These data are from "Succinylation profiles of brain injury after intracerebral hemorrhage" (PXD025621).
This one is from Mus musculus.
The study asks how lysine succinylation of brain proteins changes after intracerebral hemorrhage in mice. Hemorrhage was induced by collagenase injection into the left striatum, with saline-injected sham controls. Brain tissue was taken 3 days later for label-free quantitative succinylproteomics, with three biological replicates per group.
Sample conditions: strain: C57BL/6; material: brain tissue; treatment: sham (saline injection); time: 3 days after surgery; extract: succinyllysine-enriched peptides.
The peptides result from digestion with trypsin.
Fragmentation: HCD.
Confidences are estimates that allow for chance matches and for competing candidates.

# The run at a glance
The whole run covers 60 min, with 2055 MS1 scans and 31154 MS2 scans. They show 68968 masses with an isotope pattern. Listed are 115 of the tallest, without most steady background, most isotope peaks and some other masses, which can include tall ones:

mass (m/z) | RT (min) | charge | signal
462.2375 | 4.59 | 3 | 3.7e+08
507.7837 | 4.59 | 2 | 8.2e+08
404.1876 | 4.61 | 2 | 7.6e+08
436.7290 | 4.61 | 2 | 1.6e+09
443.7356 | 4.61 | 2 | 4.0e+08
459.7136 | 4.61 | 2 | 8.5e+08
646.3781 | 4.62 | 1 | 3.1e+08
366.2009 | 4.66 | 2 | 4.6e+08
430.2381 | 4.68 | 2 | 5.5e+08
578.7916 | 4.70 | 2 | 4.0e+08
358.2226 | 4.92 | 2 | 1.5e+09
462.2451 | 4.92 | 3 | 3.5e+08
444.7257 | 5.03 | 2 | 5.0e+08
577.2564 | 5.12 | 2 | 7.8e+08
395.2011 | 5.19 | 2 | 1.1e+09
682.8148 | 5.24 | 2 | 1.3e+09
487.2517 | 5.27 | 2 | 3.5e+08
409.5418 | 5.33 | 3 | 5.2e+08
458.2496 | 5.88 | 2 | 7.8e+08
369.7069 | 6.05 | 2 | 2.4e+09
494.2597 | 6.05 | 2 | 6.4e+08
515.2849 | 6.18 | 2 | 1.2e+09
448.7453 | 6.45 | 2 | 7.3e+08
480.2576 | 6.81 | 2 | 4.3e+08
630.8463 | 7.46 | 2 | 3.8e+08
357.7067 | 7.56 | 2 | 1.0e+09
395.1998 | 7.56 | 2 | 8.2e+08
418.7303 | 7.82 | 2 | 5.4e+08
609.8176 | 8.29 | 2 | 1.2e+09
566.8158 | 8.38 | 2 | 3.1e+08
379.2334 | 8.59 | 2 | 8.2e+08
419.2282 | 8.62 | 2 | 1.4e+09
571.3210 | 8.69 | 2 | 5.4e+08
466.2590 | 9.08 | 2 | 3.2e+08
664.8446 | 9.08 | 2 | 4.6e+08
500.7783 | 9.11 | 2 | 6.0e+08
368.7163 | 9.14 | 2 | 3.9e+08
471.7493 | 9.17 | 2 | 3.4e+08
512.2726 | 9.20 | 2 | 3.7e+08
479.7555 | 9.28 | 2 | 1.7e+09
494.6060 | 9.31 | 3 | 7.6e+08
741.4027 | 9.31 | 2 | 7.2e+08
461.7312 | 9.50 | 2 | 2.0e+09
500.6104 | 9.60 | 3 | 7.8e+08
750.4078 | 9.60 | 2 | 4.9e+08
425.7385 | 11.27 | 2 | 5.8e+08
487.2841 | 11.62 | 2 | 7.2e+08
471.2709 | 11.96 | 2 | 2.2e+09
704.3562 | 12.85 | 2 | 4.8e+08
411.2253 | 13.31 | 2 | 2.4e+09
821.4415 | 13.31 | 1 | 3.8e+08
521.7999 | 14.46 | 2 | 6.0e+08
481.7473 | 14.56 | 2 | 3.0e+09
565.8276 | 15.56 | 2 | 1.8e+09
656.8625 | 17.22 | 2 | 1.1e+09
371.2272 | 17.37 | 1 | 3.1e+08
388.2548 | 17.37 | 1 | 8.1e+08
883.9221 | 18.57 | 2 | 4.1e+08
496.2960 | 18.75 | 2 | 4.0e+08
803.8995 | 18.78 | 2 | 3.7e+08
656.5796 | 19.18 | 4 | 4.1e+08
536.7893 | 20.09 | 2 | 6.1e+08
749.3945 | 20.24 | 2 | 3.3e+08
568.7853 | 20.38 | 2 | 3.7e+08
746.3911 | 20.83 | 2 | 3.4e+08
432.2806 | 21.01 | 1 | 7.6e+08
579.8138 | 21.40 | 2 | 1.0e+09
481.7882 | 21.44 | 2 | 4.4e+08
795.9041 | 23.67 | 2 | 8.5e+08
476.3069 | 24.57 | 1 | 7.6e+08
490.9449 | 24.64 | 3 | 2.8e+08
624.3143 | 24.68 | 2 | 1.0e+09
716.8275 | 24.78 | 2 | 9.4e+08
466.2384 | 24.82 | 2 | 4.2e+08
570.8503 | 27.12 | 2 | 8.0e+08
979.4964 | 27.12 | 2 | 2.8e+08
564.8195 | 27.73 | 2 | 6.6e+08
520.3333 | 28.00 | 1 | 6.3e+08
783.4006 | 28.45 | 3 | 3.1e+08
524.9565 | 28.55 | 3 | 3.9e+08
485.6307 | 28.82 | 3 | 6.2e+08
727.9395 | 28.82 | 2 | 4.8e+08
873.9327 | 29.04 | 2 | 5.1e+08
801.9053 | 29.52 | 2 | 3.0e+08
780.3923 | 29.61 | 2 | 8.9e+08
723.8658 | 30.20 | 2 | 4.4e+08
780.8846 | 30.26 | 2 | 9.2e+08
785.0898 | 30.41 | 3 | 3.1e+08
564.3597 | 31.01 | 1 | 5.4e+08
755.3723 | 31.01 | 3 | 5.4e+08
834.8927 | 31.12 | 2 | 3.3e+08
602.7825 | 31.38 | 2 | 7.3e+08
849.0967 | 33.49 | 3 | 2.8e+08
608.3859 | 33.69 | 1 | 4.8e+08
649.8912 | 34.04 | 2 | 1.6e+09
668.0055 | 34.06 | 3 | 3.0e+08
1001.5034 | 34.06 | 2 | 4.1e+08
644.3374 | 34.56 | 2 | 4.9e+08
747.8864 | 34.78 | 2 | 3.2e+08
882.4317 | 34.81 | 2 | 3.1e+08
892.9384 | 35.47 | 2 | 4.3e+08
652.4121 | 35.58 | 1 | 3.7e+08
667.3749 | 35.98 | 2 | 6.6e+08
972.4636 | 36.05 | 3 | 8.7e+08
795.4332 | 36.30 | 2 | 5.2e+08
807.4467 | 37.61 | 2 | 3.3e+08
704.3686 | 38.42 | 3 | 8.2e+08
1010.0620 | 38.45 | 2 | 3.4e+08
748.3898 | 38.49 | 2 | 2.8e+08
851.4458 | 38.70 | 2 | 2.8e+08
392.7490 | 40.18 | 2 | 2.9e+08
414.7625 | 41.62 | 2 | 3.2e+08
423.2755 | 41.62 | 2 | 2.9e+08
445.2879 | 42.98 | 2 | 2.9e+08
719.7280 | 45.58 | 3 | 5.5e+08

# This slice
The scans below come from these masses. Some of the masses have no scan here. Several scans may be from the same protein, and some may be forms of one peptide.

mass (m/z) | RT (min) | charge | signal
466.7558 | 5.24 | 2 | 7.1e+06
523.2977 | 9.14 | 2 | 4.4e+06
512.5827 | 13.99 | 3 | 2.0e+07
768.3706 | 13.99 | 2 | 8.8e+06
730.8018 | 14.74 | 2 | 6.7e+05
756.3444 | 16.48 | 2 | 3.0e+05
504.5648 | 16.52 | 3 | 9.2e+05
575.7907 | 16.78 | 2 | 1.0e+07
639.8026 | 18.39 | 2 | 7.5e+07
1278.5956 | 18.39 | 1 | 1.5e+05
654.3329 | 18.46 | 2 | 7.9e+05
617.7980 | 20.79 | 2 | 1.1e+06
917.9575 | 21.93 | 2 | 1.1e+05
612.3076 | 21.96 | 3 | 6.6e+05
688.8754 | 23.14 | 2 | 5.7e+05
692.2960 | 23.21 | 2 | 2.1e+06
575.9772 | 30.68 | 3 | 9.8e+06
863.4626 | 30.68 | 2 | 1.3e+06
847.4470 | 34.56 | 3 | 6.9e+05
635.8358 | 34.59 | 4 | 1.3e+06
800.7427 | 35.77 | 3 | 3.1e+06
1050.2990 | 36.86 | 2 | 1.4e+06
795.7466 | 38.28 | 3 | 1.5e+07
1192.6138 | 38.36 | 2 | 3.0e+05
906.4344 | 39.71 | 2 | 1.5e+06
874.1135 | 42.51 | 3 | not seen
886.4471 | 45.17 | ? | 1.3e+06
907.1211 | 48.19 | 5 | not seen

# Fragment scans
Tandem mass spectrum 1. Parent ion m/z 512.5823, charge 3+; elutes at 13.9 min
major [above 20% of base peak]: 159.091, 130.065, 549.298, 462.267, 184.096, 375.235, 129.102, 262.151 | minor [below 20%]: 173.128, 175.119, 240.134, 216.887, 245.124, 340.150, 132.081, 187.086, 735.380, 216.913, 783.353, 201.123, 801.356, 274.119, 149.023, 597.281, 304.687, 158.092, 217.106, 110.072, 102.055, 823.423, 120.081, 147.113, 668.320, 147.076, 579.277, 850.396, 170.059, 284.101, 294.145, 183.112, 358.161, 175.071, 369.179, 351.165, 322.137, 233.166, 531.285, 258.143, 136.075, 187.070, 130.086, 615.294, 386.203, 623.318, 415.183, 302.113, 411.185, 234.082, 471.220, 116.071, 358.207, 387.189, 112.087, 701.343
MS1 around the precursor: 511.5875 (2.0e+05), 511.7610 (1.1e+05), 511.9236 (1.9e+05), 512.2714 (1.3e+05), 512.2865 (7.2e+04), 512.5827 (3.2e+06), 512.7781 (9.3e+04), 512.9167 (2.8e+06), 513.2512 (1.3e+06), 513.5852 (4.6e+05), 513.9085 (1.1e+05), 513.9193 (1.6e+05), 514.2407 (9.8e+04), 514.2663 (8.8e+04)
What it could be:
* EKEK[Succinyl]ADWSSLSR	fairly high, 95%
From: Cytochrome c oxidase subunit 4 isoform 1, mitochondrial (Cox4i1, P19783)
What each peak is: 175.119 = y1; 262.151 = y2; 375.235 = y3; 462.267 = y4; 549.298 = y5; 735.380 = y6; 850.396 = y7; 258.143 = b2; 387.189 = b3; 615.294 = b4; 801.356 = b6; 158.092 = y1-NH3; 245.124 = y2-NH3; 358.207 = y3-NH3; 531.285 = y5-H2O; 240.134 = b2-H2O; 369.179 = b3-H2O; 597.281 = b4-H2O; 668.320 = b5-H2O; 783.353 = b6-H2O; 102.055 = a1; 147.076 = int(SS-CO); 173.128 = int(SL-CO); 175.071 = int(SS); 183.112 = int(SL-H2O); 187.070 = int(AD); 201.123 = int(SL); 274.119 = int(WS); 302.113 = int(DW); 340.150 = int(EK[Succinyl]-H2O); 358.161 = int(EK[Succinyl]); 415.183 = int(K[Succinyl]AD); 112.087 = Imm-R-NH3; 159.091 = Imm-W

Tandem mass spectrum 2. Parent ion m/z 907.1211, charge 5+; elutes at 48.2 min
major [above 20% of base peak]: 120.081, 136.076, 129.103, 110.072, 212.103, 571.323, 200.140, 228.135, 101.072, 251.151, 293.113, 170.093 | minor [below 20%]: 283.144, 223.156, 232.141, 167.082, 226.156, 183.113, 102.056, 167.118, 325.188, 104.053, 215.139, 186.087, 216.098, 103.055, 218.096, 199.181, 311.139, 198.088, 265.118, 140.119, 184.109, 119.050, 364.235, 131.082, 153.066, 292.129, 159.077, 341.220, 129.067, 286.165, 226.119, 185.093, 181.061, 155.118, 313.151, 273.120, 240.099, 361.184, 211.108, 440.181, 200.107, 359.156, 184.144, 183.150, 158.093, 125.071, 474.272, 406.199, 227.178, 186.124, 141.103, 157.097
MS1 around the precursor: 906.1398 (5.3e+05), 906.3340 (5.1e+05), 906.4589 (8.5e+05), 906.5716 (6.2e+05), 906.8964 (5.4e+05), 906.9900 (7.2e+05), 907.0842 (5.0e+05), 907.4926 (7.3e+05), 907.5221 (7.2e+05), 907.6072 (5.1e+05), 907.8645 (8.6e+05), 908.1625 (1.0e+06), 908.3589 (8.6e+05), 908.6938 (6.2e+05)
What it could be: no peptide assigned

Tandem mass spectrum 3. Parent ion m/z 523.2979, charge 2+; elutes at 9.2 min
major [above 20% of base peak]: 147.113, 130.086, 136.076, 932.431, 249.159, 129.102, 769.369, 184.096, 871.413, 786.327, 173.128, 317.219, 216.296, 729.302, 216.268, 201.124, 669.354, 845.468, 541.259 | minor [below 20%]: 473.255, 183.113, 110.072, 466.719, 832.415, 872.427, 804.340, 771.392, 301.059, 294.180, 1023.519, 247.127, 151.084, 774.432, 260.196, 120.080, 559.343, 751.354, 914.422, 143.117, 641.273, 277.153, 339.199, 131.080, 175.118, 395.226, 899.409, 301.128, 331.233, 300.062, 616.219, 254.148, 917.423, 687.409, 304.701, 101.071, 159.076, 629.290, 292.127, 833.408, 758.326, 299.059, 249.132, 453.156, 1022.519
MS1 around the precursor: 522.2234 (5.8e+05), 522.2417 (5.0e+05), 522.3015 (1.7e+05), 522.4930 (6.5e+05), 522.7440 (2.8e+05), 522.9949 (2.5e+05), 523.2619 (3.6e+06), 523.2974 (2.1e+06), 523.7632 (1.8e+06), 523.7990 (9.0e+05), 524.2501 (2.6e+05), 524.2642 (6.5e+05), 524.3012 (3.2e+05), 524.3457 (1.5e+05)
What it could be:
* LSASQK[Succinyl]ALK	fairly high, 90%
From: Cytochrome c oxidase subunit 4 isoform 1, mitochondrial (Cox4i1, P19783)
What each peak is: 147.113 = y1; 260.196 = y2; 331.233 = y3; 559.343 = y4; 687.409 = y5; 774.432 = y6; 845.468 = y7; 201.124 = b2; 129.102 = y1-H2O; 130.086 = y1-NH3; 183.113 = b2-H2O; 254.148 = b3-H2O; 769.369 = b7-NH3; 173.128 = a2; 101.071 = Imm-Q

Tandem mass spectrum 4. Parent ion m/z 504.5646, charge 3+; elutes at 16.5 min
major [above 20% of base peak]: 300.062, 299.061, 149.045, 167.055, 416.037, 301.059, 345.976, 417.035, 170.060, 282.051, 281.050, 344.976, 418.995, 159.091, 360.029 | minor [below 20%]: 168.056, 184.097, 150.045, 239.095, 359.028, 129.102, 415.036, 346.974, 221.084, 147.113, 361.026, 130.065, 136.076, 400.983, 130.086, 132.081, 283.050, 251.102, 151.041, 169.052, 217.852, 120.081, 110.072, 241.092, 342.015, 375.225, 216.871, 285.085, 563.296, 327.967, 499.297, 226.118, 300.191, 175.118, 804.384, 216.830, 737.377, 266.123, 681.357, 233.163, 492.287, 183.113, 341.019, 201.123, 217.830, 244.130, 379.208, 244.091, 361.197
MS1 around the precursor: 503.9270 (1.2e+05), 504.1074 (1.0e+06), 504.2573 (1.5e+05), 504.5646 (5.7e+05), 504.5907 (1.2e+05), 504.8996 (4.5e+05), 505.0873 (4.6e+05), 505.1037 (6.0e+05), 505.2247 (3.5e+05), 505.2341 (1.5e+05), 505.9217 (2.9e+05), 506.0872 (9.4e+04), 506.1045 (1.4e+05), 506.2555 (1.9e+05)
What it could be:
* WDYDKNEWK[Succinyl]K	fairly high, 90%
From: Cytochrome c oxidase subunit 4 isoform 1, mitochondrial (Cox4i1, P19783)
What each peak is: 147.113 = y1; 375.225 = y2; 804.384 = y5; 129.102 = y1-H2O; 130.086 = y1-NH3; 136.076 = Imm-Y; 159.091 = Imm-W

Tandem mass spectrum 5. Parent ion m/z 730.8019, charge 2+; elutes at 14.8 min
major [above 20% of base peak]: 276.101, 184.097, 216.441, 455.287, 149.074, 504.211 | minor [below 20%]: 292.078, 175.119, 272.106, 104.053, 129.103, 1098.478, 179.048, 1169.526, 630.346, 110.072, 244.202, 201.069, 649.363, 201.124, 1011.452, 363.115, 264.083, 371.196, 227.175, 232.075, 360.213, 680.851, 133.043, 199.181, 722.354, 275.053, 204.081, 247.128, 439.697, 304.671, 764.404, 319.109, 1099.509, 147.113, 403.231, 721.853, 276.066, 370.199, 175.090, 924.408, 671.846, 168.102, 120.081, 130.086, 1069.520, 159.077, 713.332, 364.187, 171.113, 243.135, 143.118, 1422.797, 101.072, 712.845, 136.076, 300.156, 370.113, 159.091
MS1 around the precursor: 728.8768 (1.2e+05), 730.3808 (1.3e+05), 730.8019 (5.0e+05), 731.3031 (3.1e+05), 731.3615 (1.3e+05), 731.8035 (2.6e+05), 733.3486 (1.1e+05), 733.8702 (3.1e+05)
What it could be:
* MC[Carbamidomethyl]ASSC[Carbamidomethyl]DFVK[Succinyl]R	high, 99%
From: Lymphocyte antigen 6H (Ly6h, Q9WUC3)
What each peak is: 175.119 = y1; 403.231 = y2; 649.363 = y4; 764.404 = y5; 924.408 = y6; 1011.452 = y7; 1098.478 = y8; 1169.526 = y9; 292.078 = b2; 363.115 = b3; 264.083 = a2; 104.053 = Imm-M; 120.081 = Imm-F; 133.043 = Imm-C(cam)

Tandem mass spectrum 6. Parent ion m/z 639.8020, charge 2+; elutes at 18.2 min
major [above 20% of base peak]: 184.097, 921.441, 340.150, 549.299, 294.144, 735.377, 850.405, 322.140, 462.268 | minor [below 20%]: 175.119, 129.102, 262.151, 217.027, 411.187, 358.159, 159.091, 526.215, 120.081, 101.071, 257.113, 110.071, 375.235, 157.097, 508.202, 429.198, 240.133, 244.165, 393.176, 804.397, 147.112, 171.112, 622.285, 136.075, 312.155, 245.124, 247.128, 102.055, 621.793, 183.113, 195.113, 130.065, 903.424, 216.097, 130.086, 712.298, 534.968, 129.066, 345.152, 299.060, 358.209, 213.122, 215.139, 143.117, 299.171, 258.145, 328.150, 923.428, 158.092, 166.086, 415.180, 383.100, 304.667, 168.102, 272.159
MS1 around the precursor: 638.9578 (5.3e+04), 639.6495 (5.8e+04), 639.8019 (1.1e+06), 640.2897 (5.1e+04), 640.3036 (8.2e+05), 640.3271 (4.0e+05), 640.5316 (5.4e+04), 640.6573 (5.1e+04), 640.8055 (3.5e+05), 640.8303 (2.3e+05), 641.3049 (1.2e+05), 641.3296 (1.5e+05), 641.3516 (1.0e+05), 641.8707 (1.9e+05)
Against scan 1, this peptide measures about 257.14 Da lighter. Shared peaks include scan 1's y1, y2, y3, y4, y5, y6 and y7. Shifted by that mass: that scan's b4 to 358.159 (b2 here).
What it could be:
* EK[Succinyl]ADWSSLSR	high, 99%
From: Cytochrome c oxidase subunit 4 isoform 1, mitochondrial (Cox4i1, P19783)
What each peak is: 175.119 = y1; 262.151 = y2; 375.235 = y3; 462.268 = y4; 549.299 = y5; 735.377 = y6; 850.405 = y7; 921.441 = y8; 358.159 = b2; 429.198 = b3; 158.092 = y1-NH3; 245.124 = y2-NH3; 358.209 = y3-NH3; 903.424 = y8-H2O; 340.150 = b2-H2O; 411.187 = b3-H2O; 526.215 = b4-H2O; 712.298 = b5-H2O; 102.055 = a1; 415.180 = int(K[Succinyl]AD); 159.091 = Imm-W

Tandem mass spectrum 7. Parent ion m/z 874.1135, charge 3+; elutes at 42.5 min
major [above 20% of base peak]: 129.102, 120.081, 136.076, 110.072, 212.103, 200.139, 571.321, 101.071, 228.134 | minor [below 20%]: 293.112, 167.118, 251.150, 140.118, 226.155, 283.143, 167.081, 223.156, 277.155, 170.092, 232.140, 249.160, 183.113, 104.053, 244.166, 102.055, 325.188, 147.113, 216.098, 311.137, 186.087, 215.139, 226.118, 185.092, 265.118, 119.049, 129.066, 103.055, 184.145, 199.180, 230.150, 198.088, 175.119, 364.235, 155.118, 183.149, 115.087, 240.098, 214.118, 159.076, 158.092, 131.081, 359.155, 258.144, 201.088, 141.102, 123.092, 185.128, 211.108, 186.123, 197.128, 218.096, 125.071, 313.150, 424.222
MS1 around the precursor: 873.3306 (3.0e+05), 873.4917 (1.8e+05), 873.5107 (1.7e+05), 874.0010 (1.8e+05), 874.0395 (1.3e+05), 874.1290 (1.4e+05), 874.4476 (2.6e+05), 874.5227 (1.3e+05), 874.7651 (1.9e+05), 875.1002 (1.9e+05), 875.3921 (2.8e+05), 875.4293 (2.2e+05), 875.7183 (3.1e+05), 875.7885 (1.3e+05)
What it could be: unassigned

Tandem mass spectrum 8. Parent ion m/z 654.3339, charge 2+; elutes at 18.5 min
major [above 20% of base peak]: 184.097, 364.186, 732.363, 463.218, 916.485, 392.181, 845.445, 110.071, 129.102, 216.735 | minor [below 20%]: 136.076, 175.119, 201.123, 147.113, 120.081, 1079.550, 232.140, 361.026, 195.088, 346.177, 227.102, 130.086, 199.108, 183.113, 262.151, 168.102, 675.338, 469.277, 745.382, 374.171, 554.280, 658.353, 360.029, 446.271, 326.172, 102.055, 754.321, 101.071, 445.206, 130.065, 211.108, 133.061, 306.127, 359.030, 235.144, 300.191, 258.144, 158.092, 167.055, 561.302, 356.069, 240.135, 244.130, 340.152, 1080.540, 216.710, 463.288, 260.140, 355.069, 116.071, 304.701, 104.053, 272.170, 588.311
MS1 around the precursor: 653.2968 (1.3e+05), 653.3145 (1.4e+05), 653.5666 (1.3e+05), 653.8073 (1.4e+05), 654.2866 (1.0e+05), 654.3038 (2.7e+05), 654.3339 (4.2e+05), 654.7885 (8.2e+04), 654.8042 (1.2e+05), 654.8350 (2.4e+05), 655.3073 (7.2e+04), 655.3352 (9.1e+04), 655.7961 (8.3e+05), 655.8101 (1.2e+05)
What it could be:
* K[Succinyl]YAIGSLNEGR	fairly high, 90%
From: Short/branched chain specific acyl-CoA dehydrogenase, mitochondrial (Acadsb, Q9DBL1)
What each peak is: 175.119 = y1; 232.140 = y2; 588.311 = y5; 675.338 = y6; 732.363 = y7; 845.445 = y8; 916.485 = y9; 1079.550 = y10; 392.181 = b2; 463.218 = b3; 158.092 = y1-NH3; 374.171 = b2-H2O; 445.206 = b3-H2O; 201.123 = a1; 364.186 = a2; 240.135 = int(IGS-H2O); 258.144 = int(IGS); 102.055 = Imm-E; 136.076 = Imm-Y

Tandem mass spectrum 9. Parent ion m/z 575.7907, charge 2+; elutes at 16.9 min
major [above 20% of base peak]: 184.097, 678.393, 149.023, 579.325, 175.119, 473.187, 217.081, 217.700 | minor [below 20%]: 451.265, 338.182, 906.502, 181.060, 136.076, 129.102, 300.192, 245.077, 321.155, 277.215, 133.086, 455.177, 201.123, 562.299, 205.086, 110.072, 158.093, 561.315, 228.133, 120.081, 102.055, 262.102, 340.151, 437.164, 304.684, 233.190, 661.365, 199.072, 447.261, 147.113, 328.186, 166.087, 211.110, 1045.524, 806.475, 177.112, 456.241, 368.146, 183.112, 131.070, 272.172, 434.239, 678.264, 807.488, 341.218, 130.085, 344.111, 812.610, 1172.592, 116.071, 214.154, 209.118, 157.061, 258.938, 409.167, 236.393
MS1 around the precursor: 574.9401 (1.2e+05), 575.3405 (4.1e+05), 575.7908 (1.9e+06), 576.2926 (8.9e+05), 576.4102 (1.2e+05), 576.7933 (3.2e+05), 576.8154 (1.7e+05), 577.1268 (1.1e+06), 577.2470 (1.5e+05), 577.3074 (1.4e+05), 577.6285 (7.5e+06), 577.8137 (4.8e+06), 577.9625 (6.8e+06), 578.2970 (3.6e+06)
What it could be:
* DEK[Succinyl]VQLYR	high, 99%
From: Cytochrome c oxidase subunit 4 isoform 1, mitochondrial (Cox4i1, P19783)
What each peak is: 175.119 = y1; 338.182 = y2; 451.265 = y3; 579.325 = y4; 678.393 = y5; 906.502 = y6; 245.077 = b2; 473.187 = b3; 158.093 = y1-NH3; 321.155 = y2-NH3; 434.239 = y3-NH3; 561.315 = y4-H2O; 562.299 = y4-NH3; 661.365 = y5-NH3; 455.177 = b3-H2O; 217.081 = a2; 228.133 = int(VQ); 300.192 = int(K[Succinyl]V-CO); 328.186 = int(K[Succinyl]V); 341.218 = int(VQL); 456.241 = int(K[Succinyl]VQ); 102.055 = Imm-E; 136.076 = Imm-Y

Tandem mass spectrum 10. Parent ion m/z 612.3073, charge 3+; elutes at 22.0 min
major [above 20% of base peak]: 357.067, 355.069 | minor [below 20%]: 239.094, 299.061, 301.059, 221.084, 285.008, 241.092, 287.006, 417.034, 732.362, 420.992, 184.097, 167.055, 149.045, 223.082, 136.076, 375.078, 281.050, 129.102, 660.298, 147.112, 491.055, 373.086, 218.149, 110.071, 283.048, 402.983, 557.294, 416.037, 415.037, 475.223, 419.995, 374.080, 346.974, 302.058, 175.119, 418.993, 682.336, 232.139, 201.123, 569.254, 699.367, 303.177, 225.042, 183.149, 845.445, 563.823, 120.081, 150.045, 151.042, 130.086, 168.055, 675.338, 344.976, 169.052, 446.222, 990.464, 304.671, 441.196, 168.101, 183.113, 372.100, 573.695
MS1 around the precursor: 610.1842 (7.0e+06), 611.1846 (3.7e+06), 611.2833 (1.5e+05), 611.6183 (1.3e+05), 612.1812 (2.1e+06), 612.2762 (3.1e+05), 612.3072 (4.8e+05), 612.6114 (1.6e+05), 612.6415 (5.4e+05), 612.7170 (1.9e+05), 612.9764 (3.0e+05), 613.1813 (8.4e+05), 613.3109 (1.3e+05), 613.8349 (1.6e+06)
Against scan 8, the neutral mass is about 527.25 Da heavier. Shared peaks include that scan's y1, y2, y6, y7 and y8. Moved by the same mass: that scan's b3 to 990.464 (b8 here).
What it could be:
* IGHGYK[Succinyl]YAIGSLNEGR	fairly high, 90%
From: Short/branched chain specific acyl-CoA dehydrogenase, mitochondrial (Acadsb, Q9DBL1)
What each peak is: 175.119 = y1; 232.139 = y2; 475.223 = y4; 675.338 = y6; 732.362 = y7; 845.445 = y8; 990.464 = b8; 110.071 = Imm-H; 136.076 = Imm-Y

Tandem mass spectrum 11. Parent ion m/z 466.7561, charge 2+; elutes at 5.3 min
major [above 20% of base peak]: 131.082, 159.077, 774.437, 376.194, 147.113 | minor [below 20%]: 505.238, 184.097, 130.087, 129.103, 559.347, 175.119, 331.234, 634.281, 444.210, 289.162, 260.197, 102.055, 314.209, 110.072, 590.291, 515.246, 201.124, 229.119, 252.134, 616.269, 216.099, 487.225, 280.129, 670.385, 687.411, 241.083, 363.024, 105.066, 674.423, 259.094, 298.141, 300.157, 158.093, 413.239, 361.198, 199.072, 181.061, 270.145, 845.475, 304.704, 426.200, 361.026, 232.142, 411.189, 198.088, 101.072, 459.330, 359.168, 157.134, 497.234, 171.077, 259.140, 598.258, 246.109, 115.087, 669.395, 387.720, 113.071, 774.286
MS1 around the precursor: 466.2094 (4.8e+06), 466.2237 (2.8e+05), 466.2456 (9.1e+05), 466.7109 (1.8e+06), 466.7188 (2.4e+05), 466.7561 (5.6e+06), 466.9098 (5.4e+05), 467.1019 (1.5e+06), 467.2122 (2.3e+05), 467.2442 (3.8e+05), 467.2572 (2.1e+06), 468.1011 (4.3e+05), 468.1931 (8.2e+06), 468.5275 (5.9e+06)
Against scan 3, this peptide measures about 113.08 Da lighter. The peaks in common include scan 3's y1, y2, y3, y4, y5, y6 and y7.
What it could be:
* SASQK[Succinyl]ALK	fairly high, 90%
From: Cytochrome c oxidase subunit 4 isoform 1, mitochondrial (Cox4i1, P19783)
What each peak is: 147.113 = y1; 260.197 = y2; 331.234 = y3; 559.347 = y4; 687.411 = y5; 774.437 = y6; 387.720 = y6²⁺; 845.475 = y7; 159.077 = b2; 246.109 = b3; 129.103 = y1-H2O; 130.087 = y1-NH3; 314.209 = y3-NH3; 670.385 = y5-NH3; 131.082 = a2; 198.088 = int(SQ-H2O); 216.099 = int(SQ); 300.157 = int(K[Succinyl]A); 413.239 = int(K[Succinyl]AL); 426.200 = int(SQK[Succinyl]-H2O); 444.210 = int(SQK[Succinyl]); 515.246 = int(ASQK[Succinyl]); 101.072 = Imm-Q

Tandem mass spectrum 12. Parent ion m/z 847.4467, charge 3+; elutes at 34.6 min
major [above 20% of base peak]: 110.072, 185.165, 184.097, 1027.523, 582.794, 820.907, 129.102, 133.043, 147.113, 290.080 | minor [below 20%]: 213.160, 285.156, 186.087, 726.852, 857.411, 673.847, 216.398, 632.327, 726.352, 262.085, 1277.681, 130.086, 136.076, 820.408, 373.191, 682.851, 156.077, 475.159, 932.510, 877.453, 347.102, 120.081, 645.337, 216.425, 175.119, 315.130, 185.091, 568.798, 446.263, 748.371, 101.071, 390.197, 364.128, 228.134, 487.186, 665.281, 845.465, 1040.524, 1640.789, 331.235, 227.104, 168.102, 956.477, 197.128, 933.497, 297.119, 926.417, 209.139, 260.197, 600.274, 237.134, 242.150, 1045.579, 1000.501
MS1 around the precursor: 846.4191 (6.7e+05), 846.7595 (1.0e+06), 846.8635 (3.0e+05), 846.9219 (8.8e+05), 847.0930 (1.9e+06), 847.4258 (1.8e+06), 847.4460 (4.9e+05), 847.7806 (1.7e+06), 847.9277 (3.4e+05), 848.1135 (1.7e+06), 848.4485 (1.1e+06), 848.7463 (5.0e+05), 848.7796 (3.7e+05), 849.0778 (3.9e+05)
Compared with scan 3, the neutral mass is about 1494.74 Da heavier. Shared peaks include that scan's y1, y2, y3 and y7.
What it could be:
* RDYPLPDVAHVTMLSASQK[Succinyl]ALK	high, 99%
From: Cytochrome c oxidase subunit 4 isoform 1, mitochondrial (Cox4i1, P19783)
What each peak is: 147.113 = y1; 260.197 = y2; 331.235 = y3; 845.465 = y7; 932.510 = y8; 1045.579 = y9; 1277.681 = y11; 645.337 = b5; 857.411 = b7; 956.477 = b8; 1027.523 = b9; 582.794 = b10²⁺; 632.327 = b11²⁺; 682.851 = b12²⁺; 748.371 = b13²⁺; 129.102 = y1-H2O; 130.086 = y1-NH3; 673.847 = b12-H2O²⁺; 101.071 = Imm-Q; 110.072 = Imm-H; 136.076 = Imm-Y

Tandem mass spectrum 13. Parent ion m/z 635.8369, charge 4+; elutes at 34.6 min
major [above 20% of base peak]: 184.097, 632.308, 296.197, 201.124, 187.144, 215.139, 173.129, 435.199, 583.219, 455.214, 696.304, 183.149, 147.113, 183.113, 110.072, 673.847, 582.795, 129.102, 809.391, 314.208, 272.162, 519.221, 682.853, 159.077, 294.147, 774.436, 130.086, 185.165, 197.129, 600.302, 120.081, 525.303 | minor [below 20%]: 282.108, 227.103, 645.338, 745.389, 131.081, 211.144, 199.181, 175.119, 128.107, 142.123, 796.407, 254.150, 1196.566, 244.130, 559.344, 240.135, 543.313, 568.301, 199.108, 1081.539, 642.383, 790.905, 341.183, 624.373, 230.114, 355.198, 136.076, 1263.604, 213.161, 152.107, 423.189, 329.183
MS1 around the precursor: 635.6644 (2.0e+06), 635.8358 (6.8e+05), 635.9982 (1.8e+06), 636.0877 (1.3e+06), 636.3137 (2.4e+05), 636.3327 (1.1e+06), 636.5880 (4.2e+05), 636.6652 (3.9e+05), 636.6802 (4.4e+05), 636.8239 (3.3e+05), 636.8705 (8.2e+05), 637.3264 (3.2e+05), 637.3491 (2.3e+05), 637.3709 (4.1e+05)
Same neutral mass as scan 12, at another charge and at about the same time. Recurring here: scan 12's b5, b10²⁺, b12²⁺ and y1.
What it could be:
* RDYPLPDVAHVTMLSASQK[Succinyl]ALK	fairly high, 90%
From: Cytochrome c oxidase subunit 4 isoform 1, mitochondrial (Cox4i1, P19783)
What each peak is: 147.113 = y1; 559.344 = y4; 774.436 = y6; 435.199 = b3; 645.338 = b5; 582.795 = b10²⁺; 682.853 = b12²⁺; 129.102 = y1-H2O; 130.086 = y1-NH3; 314.208 = y3-NH3; 673.847 = b12-H2O²⁺; 796.407 = b14-NH3²⁺; 254.150 = int(LSA-H2O); 272.162 = int(LSA); 110.072 = Imm-H; 136.076 = Imm-Y

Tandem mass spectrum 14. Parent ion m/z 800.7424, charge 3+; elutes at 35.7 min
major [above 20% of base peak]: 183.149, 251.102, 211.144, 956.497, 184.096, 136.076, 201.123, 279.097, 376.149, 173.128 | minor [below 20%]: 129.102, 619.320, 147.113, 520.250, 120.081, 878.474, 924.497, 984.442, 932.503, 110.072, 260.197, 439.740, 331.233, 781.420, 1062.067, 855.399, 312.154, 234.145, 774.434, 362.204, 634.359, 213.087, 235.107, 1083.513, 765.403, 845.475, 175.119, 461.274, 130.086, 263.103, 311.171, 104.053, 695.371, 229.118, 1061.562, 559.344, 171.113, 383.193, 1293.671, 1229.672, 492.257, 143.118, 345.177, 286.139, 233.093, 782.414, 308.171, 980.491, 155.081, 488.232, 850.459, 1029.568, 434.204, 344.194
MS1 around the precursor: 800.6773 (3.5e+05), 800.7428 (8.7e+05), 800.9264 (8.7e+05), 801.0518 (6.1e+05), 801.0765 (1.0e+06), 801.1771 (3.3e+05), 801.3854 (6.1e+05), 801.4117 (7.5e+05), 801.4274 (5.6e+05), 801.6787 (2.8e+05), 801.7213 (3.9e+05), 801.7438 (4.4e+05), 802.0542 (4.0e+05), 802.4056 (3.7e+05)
Against scan 12, the neutral mass is about 140.11 Da lighter. The peaks in common include that scan's y1, y2, y3, y7 and y8.
What it could be:
* DYPLPDVAHVTM[Oxidation]LSASQK[Succinyl]ALK	high, 99%
From: Cytochrome c oxidase subunit 4 isoform 1, mitochondrial (Cox4i1, P19783)
What each peak is: 147.113 = y1; 260.197 = y2; 331.233 = y3; 559.344 = y4; 774.434 = y6; 845.475 = y7; 932.503 = y8; 1293.671 = y11; 765.403 = y13²⁺; 850.459 = y15²⁺; 956.497 = y17²⁺; 1061.562 = y19²⁺; 279.097 = b2; 376.149 = b3; 129.102 = y1-H2O; 130.086 = y1-NH3; 1229.672 = y11-CH4SO; 924.497 = y17-CH4SO²⁺; 1029.568 = y19-CH4SO²⁺; 251.102 = a2; 286.139 = int(DVA); 308.171 = int(VAH); 312.154 = int(PDV); 383.193 = int(PDVA); 520.250 = int(PDVAH); 619.320 = int(PDVAHV); 104.053 = Imm-M; 110.072 = Imm-H; 136.076 = Imm-Y; 1062.067 = y19²⁺ iso1

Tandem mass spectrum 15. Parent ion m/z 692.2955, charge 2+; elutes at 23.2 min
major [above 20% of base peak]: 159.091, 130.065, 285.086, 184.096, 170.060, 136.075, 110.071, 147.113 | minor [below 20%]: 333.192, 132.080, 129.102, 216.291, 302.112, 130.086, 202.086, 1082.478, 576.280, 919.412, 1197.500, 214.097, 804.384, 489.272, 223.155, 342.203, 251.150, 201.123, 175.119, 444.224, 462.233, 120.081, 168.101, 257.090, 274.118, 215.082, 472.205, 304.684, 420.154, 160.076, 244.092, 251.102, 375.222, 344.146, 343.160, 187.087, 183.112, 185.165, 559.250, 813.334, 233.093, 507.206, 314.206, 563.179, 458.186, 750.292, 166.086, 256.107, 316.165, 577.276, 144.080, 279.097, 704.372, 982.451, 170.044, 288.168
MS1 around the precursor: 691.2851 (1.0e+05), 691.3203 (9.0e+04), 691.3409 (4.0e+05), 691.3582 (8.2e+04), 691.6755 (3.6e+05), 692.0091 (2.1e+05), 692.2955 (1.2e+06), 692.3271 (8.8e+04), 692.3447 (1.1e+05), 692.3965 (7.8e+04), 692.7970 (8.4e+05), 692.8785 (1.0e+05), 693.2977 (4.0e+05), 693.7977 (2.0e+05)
What it could be:
* WDYDK[Succinyl]NEWK	high, 99%
From: Cytochrome c oxidase subunit 4 isoform 1, mitochondrial (Cox4i1, P19783)
What each peak is: 147.113 = y1; 333.192 = y2; 462.233 = y3; 576.280 = y4; 804.384 = y5; 919.412 = y6; 1082.478 = y7; 1197.500 = y8; 302.112 = b2; 129.102 = y1-H2O; 130.086 = y1-NH3; 316.165 = y2-NH3; 444.224 = y3-H2O; 559.250 = y4-NH3; 274.118 = a2; 244.092 = int(NE); 251.102 = int(DY-CO); 279.097 = int(DY); 343.160 = int(K[Succinyl]N); 344.146 = int(DK[Succinyl]); 458.186 = int(DK[Succinyl]N); 472.205 = int(K[Succinyl]NE); 507.206 = int(YDK[Succinyl]); 136.075 = Imm-Y; 159.091 = Imm-W

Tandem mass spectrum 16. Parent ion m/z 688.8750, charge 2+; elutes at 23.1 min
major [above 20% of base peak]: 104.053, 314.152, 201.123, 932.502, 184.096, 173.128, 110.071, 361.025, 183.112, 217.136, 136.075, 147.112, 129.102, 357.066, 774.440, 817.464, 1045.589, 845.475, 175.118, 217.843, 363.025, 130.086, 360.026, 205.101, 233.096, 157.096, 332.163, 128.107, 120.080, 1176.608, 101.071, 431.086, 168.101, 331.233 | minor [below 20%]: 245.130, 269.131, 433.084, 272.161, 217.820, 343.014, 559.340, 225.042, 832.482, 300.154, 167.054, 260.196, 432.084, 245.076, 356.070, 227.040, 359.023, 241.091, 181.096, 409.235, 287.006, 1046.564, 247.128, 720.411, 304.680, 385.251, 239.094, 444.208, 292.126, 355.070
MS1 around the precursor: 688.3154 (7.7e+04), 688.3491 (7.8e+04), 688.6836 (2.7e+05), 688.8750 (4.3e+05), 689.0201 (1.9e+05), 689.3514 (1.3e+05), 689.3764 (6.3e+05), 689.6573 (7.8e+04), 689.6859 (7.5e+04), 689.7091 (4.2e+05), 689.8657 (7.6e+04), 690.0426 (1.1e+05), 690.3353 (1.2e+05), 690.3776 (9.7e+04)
Compared with scan 3, this peptide measures about 331.15 Da heavier. The peaks in common include that scan's y1, y2, y3, y4, y6 and y7.
What it could be:
* VTMLSASQK[Succinyl]ALK	fairly high, 90%
From: Cytochrome c oxidase subunit 4 isoform 1, mitochondrial (Cox4i1, P19783)
What each peak is: 147.112 = y1; 260.196 = y2; 331.233 = y3; 559.340 = y4; 774.440 = y6; 845.475 = y7; 932.502 = y8; 1045.589 = y9; 201.123 = b2; 332.163 = b3; 129.102 = y1-H2O; 130.086 = y1-NH3; 183.112 = b2-H2O; 314.152 = b3-H2O; 173.128 = a2; 205.101 = int(TM-CO); 217.136 = int(ML-CO); 233.096 = int(TM); 245.130 = int(ML); 272.161 = int(LSA); 300.154 = int(K[Succinyl]A); 444.208 = int(SQK[Succinyl]); 101.071 = Imm-Q; 104.053 = Imm-M

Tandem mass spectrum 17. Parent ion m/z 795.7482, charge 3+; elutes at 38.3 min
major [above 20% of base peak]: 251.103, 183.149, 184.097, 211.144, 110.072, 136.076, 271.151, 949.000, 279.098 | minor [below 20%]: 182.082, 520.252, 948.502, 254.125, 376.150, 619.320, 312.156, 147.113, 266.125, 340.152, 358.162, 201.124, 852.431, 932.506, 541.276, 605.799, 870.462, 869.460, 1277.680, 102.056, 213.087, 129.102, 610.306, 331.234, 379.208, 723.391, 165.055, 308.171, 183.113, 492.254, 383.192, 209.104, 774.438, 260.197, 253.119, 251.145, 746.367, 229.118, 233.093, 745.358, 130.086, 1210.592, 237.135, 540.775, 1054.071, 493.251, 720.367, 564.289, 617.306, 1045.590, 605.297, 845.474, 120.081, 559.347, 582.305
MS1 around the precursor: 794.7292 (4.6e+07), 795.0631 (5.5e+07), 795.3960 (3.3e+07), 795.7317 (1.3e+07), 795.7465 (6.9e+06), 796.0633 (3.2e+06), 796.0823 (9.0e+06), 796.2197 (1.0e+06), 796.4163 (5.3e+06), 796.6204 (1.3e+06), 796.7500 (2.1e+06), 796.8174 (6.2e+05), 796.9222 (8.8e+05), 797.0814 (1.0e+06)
What it could be:
* DYPLPDVAHVTMLSASQK[Succinyl]ALK selected as M+1	fairly high, 90%
From: Cytochrome c oxidase subunit 4 isoform 1, mitochondrial (Cox4i1, P19783)
What each peak is: 147.113 = y1; 260.197 = y2; 331.234 = y3; 559.347 = y4; 774.438 = y6; 845.474 = y7; 932.506 = y8; 1045.590 = y9; 1277.680 = y11; 948.502 = y17²⁺; 279.098 = b2; 376.150 = b3; 129.102 = y1-H2O; 130.086 = y1-NH3; 379.208 = y6-NH3²⁺; 251.103 = a2; 308.171 = int(VAH); 312.156 = int(PDV); 383.192 = int(PDVA); 520.252 = int(PDVAH); 619.320 = int(PDVAHV); 110.072 = Imm-H; 136.076 = Imm-Y; 949.000 = y17²⁺ iso1

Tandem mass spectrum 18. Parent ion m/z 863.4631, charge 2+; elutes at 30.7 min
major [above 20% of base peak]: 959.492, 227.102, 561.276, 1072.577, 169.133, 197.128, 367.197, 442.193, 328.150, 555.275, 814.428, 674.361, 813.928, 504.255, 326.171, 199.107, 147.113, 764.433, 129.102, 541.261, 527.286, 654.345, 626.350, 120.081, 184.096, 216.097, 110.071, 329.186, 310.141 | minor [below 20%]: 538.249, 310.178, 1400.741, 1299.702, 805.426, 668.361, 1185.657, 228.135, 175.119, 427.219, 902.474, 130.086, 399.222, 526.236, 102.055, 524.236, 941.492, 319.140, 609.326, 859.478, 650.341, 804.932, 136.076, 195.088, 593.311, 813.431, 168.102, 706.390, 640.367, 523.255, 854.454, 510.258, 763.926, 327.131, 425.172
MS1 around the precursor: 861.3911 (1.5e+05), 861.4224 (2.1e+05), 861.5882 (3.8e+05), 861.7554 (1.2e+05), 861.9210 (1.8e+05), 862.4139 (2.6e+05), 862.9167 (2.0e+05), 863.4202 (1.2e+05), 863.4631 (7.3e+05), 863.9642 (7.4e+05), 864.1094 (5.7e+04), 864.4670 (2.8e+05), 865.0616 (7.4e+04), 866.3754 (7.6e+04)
What it could be:
* VPETNILGK[Succinyl]IGHGYK	high, 99%
From: Short/branched chain specific acyl-CoA dehydrogenase, mitochondrial (Acadsb, Q9DBL1)
What each peak is: 147.113 = y1; 310.178 = y2; 367.197 = y3; 504.255 = y4; 561.276 = y5; 674.361 = y6; 902.474 = y7; 959.492 = y8; 1072.577 = y9; 1185.657 = y10; 1299.702 = y11; 1400.741 = y12; 813.928 = y14²⁺; 197.128 = b2; 326.171 = b3; 427.219 = b4; 541.261 = b5; 654.345 = b6; 129.102 = y1-H2O; 130.086 = y1-NH3; 523.255 = b5-H2O; 524.236 = b5-NH3; 169.133 = a2; 399.222 = a4; 626.350 = a6; 854.454 = precursor-H2O²⁺; 195.088 = int(GH); 199.107 = int(PE-CO); 216.097 = int(TN); 227.102 = int(PE); 228.135 = int(NI); 310.141 = int(PET-H2O); 328.150 = int(PET); 442.193 = int(PETN); 555.275 = int(PETNI); 668.361 = int(PETNIL); 102.055 = Imm-E; 110.071 = Imm-H; 136.076 = Imm-Y; 814.428 = y14²⁺ iso1

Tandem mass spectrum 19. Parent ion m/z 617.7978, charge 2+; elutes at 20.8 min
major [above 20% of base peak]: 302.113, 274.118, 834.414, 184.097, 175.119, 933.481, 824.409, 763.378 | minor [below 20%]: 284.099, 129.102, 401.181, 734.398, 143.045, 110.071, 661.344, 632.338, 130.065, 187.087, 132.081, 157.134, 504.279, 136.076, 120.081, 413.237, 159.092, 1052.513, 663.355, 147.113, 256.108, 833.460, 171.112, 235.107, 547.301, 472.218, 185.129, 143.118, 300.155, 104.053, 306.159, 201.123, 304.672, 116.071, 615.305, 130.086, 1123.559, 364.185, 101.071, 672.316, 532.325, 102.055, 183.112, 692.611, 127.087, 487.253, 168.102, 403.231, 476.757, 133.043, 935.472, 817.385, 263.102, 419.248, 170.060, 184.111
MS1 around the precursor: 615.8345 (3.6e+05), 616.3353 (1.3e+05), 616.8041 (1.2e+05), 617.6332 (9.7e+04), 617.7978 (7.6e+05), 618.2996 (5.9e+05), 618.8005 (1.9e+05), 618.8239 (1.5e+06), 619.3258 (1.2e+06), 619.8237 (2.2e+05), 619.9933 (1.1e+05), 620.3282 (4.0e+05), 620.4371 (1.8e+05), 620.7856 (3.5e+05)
What it could be:
* DWVAMQTK[Succinyl]R	high, 99%
From: Cytochrome c oxidase subunit 4 isoform 1, mitochondrial (Cox4i1, P19783)
What each peak is: 175.119 = y1; 403.231 = y2; 504.279 = y3; 632.338 = y4; 763.378 = y5; 834.414 = y6; 933.481 = y7; 302.113 = b2; 401.181 = b3; 472.218 = b4; 487.253 = y3-NH3; 615.305 = y4-NH3; 817.385 = y6-NH3; 284.099 = b2-H2O; 274.118 = a2; 143.118 = int(VA-CO); 171.112 = int(VA); 101.071 = Imm-Q; 104.053 = Imm-M; 159.092 = Imm-W

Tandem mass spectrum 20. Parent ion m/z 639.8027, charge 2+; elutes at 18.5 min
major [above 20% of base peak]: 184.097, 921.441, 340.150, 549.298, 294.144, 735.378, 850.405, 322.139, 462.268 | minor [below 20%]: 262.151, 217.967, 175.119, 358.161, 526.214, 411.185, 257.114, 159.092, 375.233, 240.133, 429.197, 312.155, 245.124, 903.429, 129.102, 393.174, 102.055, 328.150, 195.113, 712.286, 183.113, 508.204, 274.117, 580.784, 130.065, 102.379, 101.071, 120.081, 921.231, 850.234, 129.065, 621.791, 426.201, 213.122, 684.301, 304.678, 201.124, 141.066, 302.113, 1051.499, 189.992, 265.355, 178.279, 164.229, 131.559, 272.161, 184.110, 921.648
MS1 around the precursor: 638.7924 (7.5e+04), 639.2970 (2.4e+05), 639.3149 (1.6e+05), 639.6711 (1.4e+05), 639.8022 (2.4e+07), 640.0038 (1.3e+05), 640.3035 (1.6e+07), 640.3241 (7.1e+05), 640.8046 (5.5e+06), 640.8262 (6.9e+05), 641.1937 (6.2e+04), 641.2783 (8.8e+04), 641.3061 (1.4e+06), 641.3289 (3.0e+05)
The same precursor as scan 6 and at about the same time. Shared peaks include scan 6's y1, y2, y3, y4, y5, y6, y7 and y8.
What it could be:
* EK[Succinyl]ADWSSLSR	high, 99%
From: Cytochrome c oxidase subunit 4 isoform 1, mitochondrial (Cox4i1, P19783)
What each peak is: 175.119 = y1; 262.151 = y2; 375.233 = y3; 462.268 = y4; 549.298 = y5; 735.378 = y6; 850.405 = y7; 921.441 = y8; 358.161 = b2; 429.197 = b3; 245.124 = y2-NH3; 903.429 = y8-H2O; 340.150 = b2-H2O; 411.185 = b3-H2O; 526.214 = b4-H2O; 712.286 = b5-H2O; 102.055 = a1; 183.113 = int(SL-H2O); 201.124 = int(SL); 274.117 = int(WS); 302.113 = int(DW); 159.092 = Imm-W

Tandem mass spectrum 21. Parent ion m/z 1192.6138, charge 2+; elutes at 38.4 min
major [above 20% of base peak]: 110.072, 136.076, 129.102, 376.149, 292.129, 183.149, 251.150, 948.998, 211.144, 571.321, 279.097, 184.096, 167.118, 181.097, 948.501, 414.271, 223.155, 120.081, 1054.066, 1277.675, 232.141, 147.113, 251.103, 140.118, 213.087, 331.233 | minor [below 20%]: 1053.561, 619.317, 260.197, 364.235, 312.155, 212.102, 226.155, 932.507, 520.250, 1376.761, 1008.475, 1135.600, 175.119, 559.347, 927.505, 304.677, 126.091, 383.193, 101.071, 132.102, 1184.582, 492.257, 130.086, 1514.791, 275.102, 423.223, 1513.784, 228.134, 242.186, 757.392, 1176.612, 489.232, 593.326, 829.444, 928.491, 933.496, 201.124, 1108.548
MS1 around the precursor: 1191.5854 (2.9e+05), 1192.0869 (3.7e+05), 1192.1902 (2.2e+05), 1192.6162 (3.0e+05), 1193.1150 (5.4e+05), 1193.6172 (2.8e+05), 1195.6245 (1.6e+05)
Against scan 14, the neutral mass is about 15.99 Da lighter. The peaks in common include scan 14's b2, b3, y1, y2, y3, y4 and y8. Shifted by that mass, divided by the ion's charge: scan 14's y11 to 1277.675, y13²⁺ to 757.392, y17²⁺ to 948.501, y19²⁺ to 1053.561.
What it could be:
* DYPLPDVAHVTMLSASQK[Succinyl]ALK	high, 99%
From: Cytochrome c oxidase subunit 4 isoform 1, mitochondrial (Cox4i1, P19783)
What each peak is: 147.113 = y1; 260.197 = y2; 331.233 = y3; 559.347 = y4; 932.507 = y8; 1176.612 = y10; 1277.675 = y11; 1376.761 = y12; 1513.784 = y13; 757.392 = y13²⁺; 948.501 = y17²⁺; 1053.561 = y19²⁺; 279.097 = b2; 376.149 = b3; 489.232 = b4; 1008.475 = b9; 129.102 = y1-H2O; 130.086 = y1-NH3; 242.186 = y2-H2O; 251.103 = a2; 312.155 = int(PDV); 383.193 = int(PDVA); 423.223 = int(PLPD); 520.250 = int(PDVAH); 593.326 = int(PLPDVA); 619.317 = int(PDVAHV); 101.071 = Imm-Q; 110.072 = Imm-H; 136.076 = Imm-Y; 948.998 = y17²⁺ iso1; 1054.066 = y19²⁺ iso1; 1514.791 = y13 iso1

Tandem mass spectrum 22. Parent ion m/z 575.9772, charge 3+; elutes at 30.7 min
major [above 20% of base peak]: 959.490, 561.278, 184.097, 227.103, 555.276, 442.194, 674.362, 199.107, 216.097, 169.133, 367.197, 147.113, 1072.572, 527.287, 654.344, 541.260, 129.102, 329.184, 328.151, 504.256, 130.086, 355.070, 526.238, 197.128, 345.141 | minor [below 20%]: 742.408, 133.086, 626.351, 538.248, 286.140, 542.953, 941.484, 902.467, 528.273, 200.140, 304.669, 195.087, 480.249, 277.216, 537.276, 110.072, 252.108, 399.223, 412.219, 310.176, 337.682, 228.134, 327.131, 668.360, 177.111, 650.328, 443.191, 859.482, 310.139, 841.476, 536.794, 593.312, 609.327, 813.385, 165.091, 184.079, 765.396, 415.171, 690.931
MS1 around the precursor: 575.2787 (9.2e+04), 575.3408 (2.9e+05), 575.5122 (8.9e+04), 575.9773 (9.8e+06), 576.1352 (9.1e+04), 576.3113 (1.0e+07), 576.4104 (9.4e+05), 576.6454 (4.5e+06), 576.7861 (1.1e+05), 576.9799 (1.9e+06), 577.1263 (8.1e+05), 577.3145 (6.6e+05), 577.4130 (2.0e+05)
Same neutral mass as scan 18, at another charge and at about the same time. Recurring here: scan 18's y2, y3, y4, y5, y6, y7, y8 and y9.
What it could be:
* VPETNILGK[Succinyl]IGHGYK	high, 99%
From: Short/branched chain specific acyl-CoA dehydrogenase, mitochondrial (Acadsb, Q9DBL1)
What each peak is: 147.113 = y1; 310.176 = y2; 367.197 = y3; 504.256 = y4; 561.278 = y5; 674.362 = y6; 337.682 = y6²⁺; 902.467 = y7; 959.490 = y8; 480.249 = y8²⁺; 1072.572 = y9; 536.794 = y9²⁺; 765.396 = y13²⁺; 542.953 = y14³⁺; 197.128 = b2; 541.260 = b5; 654.344 = b6; 129.102 = y1-H2O; 130.086 = y1-NH3; 528.273 = y9-NH3²⁺; 169.133 = a2; 626.351 = a6; 252.108 = int(GHG); 310.139 = int(PET-H2O); 327.131 = int(ETN-H2O); 328.151 = int(PET); 329.184 = int(TNI); 345.141 = int(ETN); 399.223 = int(LGK[Succinyl]); 415.171 = int(GHGY); 442.194 = int(PETN); 555.276 = int(PETNI); 668.360 = int(PETNIL); 110.072 = Imm-H

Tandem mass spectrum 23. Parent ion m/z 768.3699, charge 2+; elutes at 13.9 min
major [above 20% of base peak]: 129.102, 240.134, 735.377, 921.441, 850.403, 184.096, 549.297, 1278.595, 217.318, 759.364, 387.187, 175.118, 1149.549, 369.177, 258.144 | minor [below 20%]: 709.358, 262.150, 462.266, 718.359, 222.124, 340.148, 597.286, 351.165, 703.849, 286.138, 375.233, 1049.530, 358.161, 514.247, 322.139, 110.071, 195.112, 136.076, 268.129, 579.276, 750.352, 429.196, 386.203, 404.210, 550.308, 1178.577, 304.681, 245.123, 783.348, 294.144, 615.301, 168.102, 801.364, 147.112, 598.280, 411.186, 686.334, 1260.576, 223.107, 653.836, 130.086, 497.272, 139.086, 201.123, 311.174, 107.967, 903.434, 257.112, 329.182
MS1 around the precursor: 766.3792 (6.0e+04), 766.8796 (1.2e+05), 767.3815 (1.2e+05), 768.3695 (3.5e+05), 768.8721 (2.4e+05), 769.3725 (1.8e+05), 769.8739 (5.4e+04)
Same neutral mass as scan 1, in a different charge state and at about the same time. Shared peaks include scan 1's b6, y1, y2, y3, y4, y5, y6 and y7.
What it could be:
* EKEK[Succinyl]ADWSSLSR	high, 99%
From: Cytochrome c oxidase subunit 4 isoform 1, mitochondrial (Cox4i1, P19783)
What each peak is: 175.118 = y1; 262.150 = y2; 375.233 = y3; 462.266 = y4; 549.297 = y5; 735.377 = y6; 850.403 = y7; 921.441 = y8; 1149.549 = y9; 1278.595 = y10; 703.849 = y11²⁺; 258.144 = b2; 387.187 = b3; 615.301 = b4; 686.334 = b5; 801.364 = b6; 245.123 = y2-NH3; 903.434 = y8-H2O; 1260.576 = y10-H2O; 240.134 = b2-H2O; 369.177 = b3-H2O; 597.286 = b4-H2O; 783.348 = b6-H2O; 759.364 = precursor-H2O²⁺; 201.123 = int(SL); 340.148 = int(EK[Succinyl]-H2O); 358.161 = int(EK[Succinyl]); 411.186 = int(EK[Succinyl]A-H2O); 429.196 = int(EK[Succinyl]A)

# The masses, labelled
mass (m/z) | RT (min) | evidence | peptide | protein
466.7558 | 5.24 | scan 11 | SASQK[Succinyl]ALK | Cox4i1
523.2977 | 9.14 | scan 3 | LSASQK[Succinyl]ALK | Cox4i1
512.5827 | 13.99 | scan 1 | EKEK[Succinyl]ADWSSLSR | Cox4i1
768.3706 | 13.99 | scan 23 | EKEK[Succinyl]ADWSSLSR | Cox4i1
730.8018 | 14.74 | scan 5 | MC[Carbamidomethyl]ASSC[Carbamidomethyl]DFVK[Succinyl]R | Ly6h
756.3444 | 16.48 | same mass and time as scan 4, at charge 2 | WDYDKNEWK[Succinyl]K | Cox4i1
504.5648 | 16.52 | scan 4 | WDYDKNEWK[Succinyl]K | Cox4i1
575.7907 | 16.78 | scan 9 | DEK[Succinyl]VQLYR | Cox4i1
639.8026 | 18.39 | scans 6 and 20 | EK[Succinyl]ADWSSLSR | Cox4i1
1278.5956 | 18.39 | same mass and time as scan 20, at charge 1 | EK[Succinyl]ADWSSLSR | Cox4i1
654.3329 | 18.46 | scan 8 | K[Succinyl]YAIGSLNEGR | Acadsb
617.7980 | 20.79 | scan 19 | DWVAMQTK[Succinyl]R | Cox4i1
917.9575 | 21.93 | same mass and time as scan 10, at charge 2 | IGHGYK[Succinyl]YAIGSLNEGR | Acadsb
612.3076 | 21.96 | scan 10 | IGHGYK[Succinyl]YAIGSLNEGR | Acadsb
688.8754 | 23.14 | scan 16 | VTMLSASQK[Succinyl]ALK | Cox4i1
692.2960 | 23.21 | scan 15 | WDYDK[Succinyl]NEWK | Cox4i1
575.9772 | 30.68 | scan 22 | VPETNILGK[Succinyl]IGHGYK | Acadsb
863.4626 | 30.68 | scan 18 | VPETNILGK[Succinyl]IGHGYK | Acadsb
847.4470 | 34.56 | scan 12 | RDYPLPDVAHVTMLSASQK[Succinyl]ALK | Cox4i1
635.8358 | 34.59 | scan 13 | RDYPLPDVAHVTMLSASQK[Succinyl]ALK | Cox4i1
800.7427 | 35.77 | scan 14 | DYPLPDVAHVTM[Oxidation]LSASQK[Succinyl]ALK | Cox4i1
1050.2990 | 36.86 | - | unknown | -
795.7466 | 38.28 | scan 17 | DYPLPDVAHVTMLSASQK[Succinyl]ALK selected as M+1 | Cox4i1
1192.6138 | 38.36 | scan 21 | DYPLPDVAHVTMLSASQK[Succinyl]ALK | Cox4i1
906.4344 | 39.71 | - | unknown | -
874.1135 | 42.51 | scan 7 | unknown | -
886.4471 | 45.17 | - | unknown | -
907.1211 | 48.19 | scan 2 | unknown | -

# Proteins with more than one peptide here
- Scans 1, 3, 4, 6, 9, 11, 12, 13, 14, 15, 16, 17, 19, 20, 21 and 23: 11 peptides of Cytochrome c oxidase subunit 4 isoform 1, mitochondrial (Cox4i1, P19783). These scans cover residues 42-83, 136-144 and 160-169 of its 169 residues.
- Scans 8, 10, 18 and 22: 3 peptides of Short/branched chain specific acyl-CoA dehydrogenase, mitochondrial (Acadsb, Q9DBL1). These scans cover residues 270-294 of its 432 residues.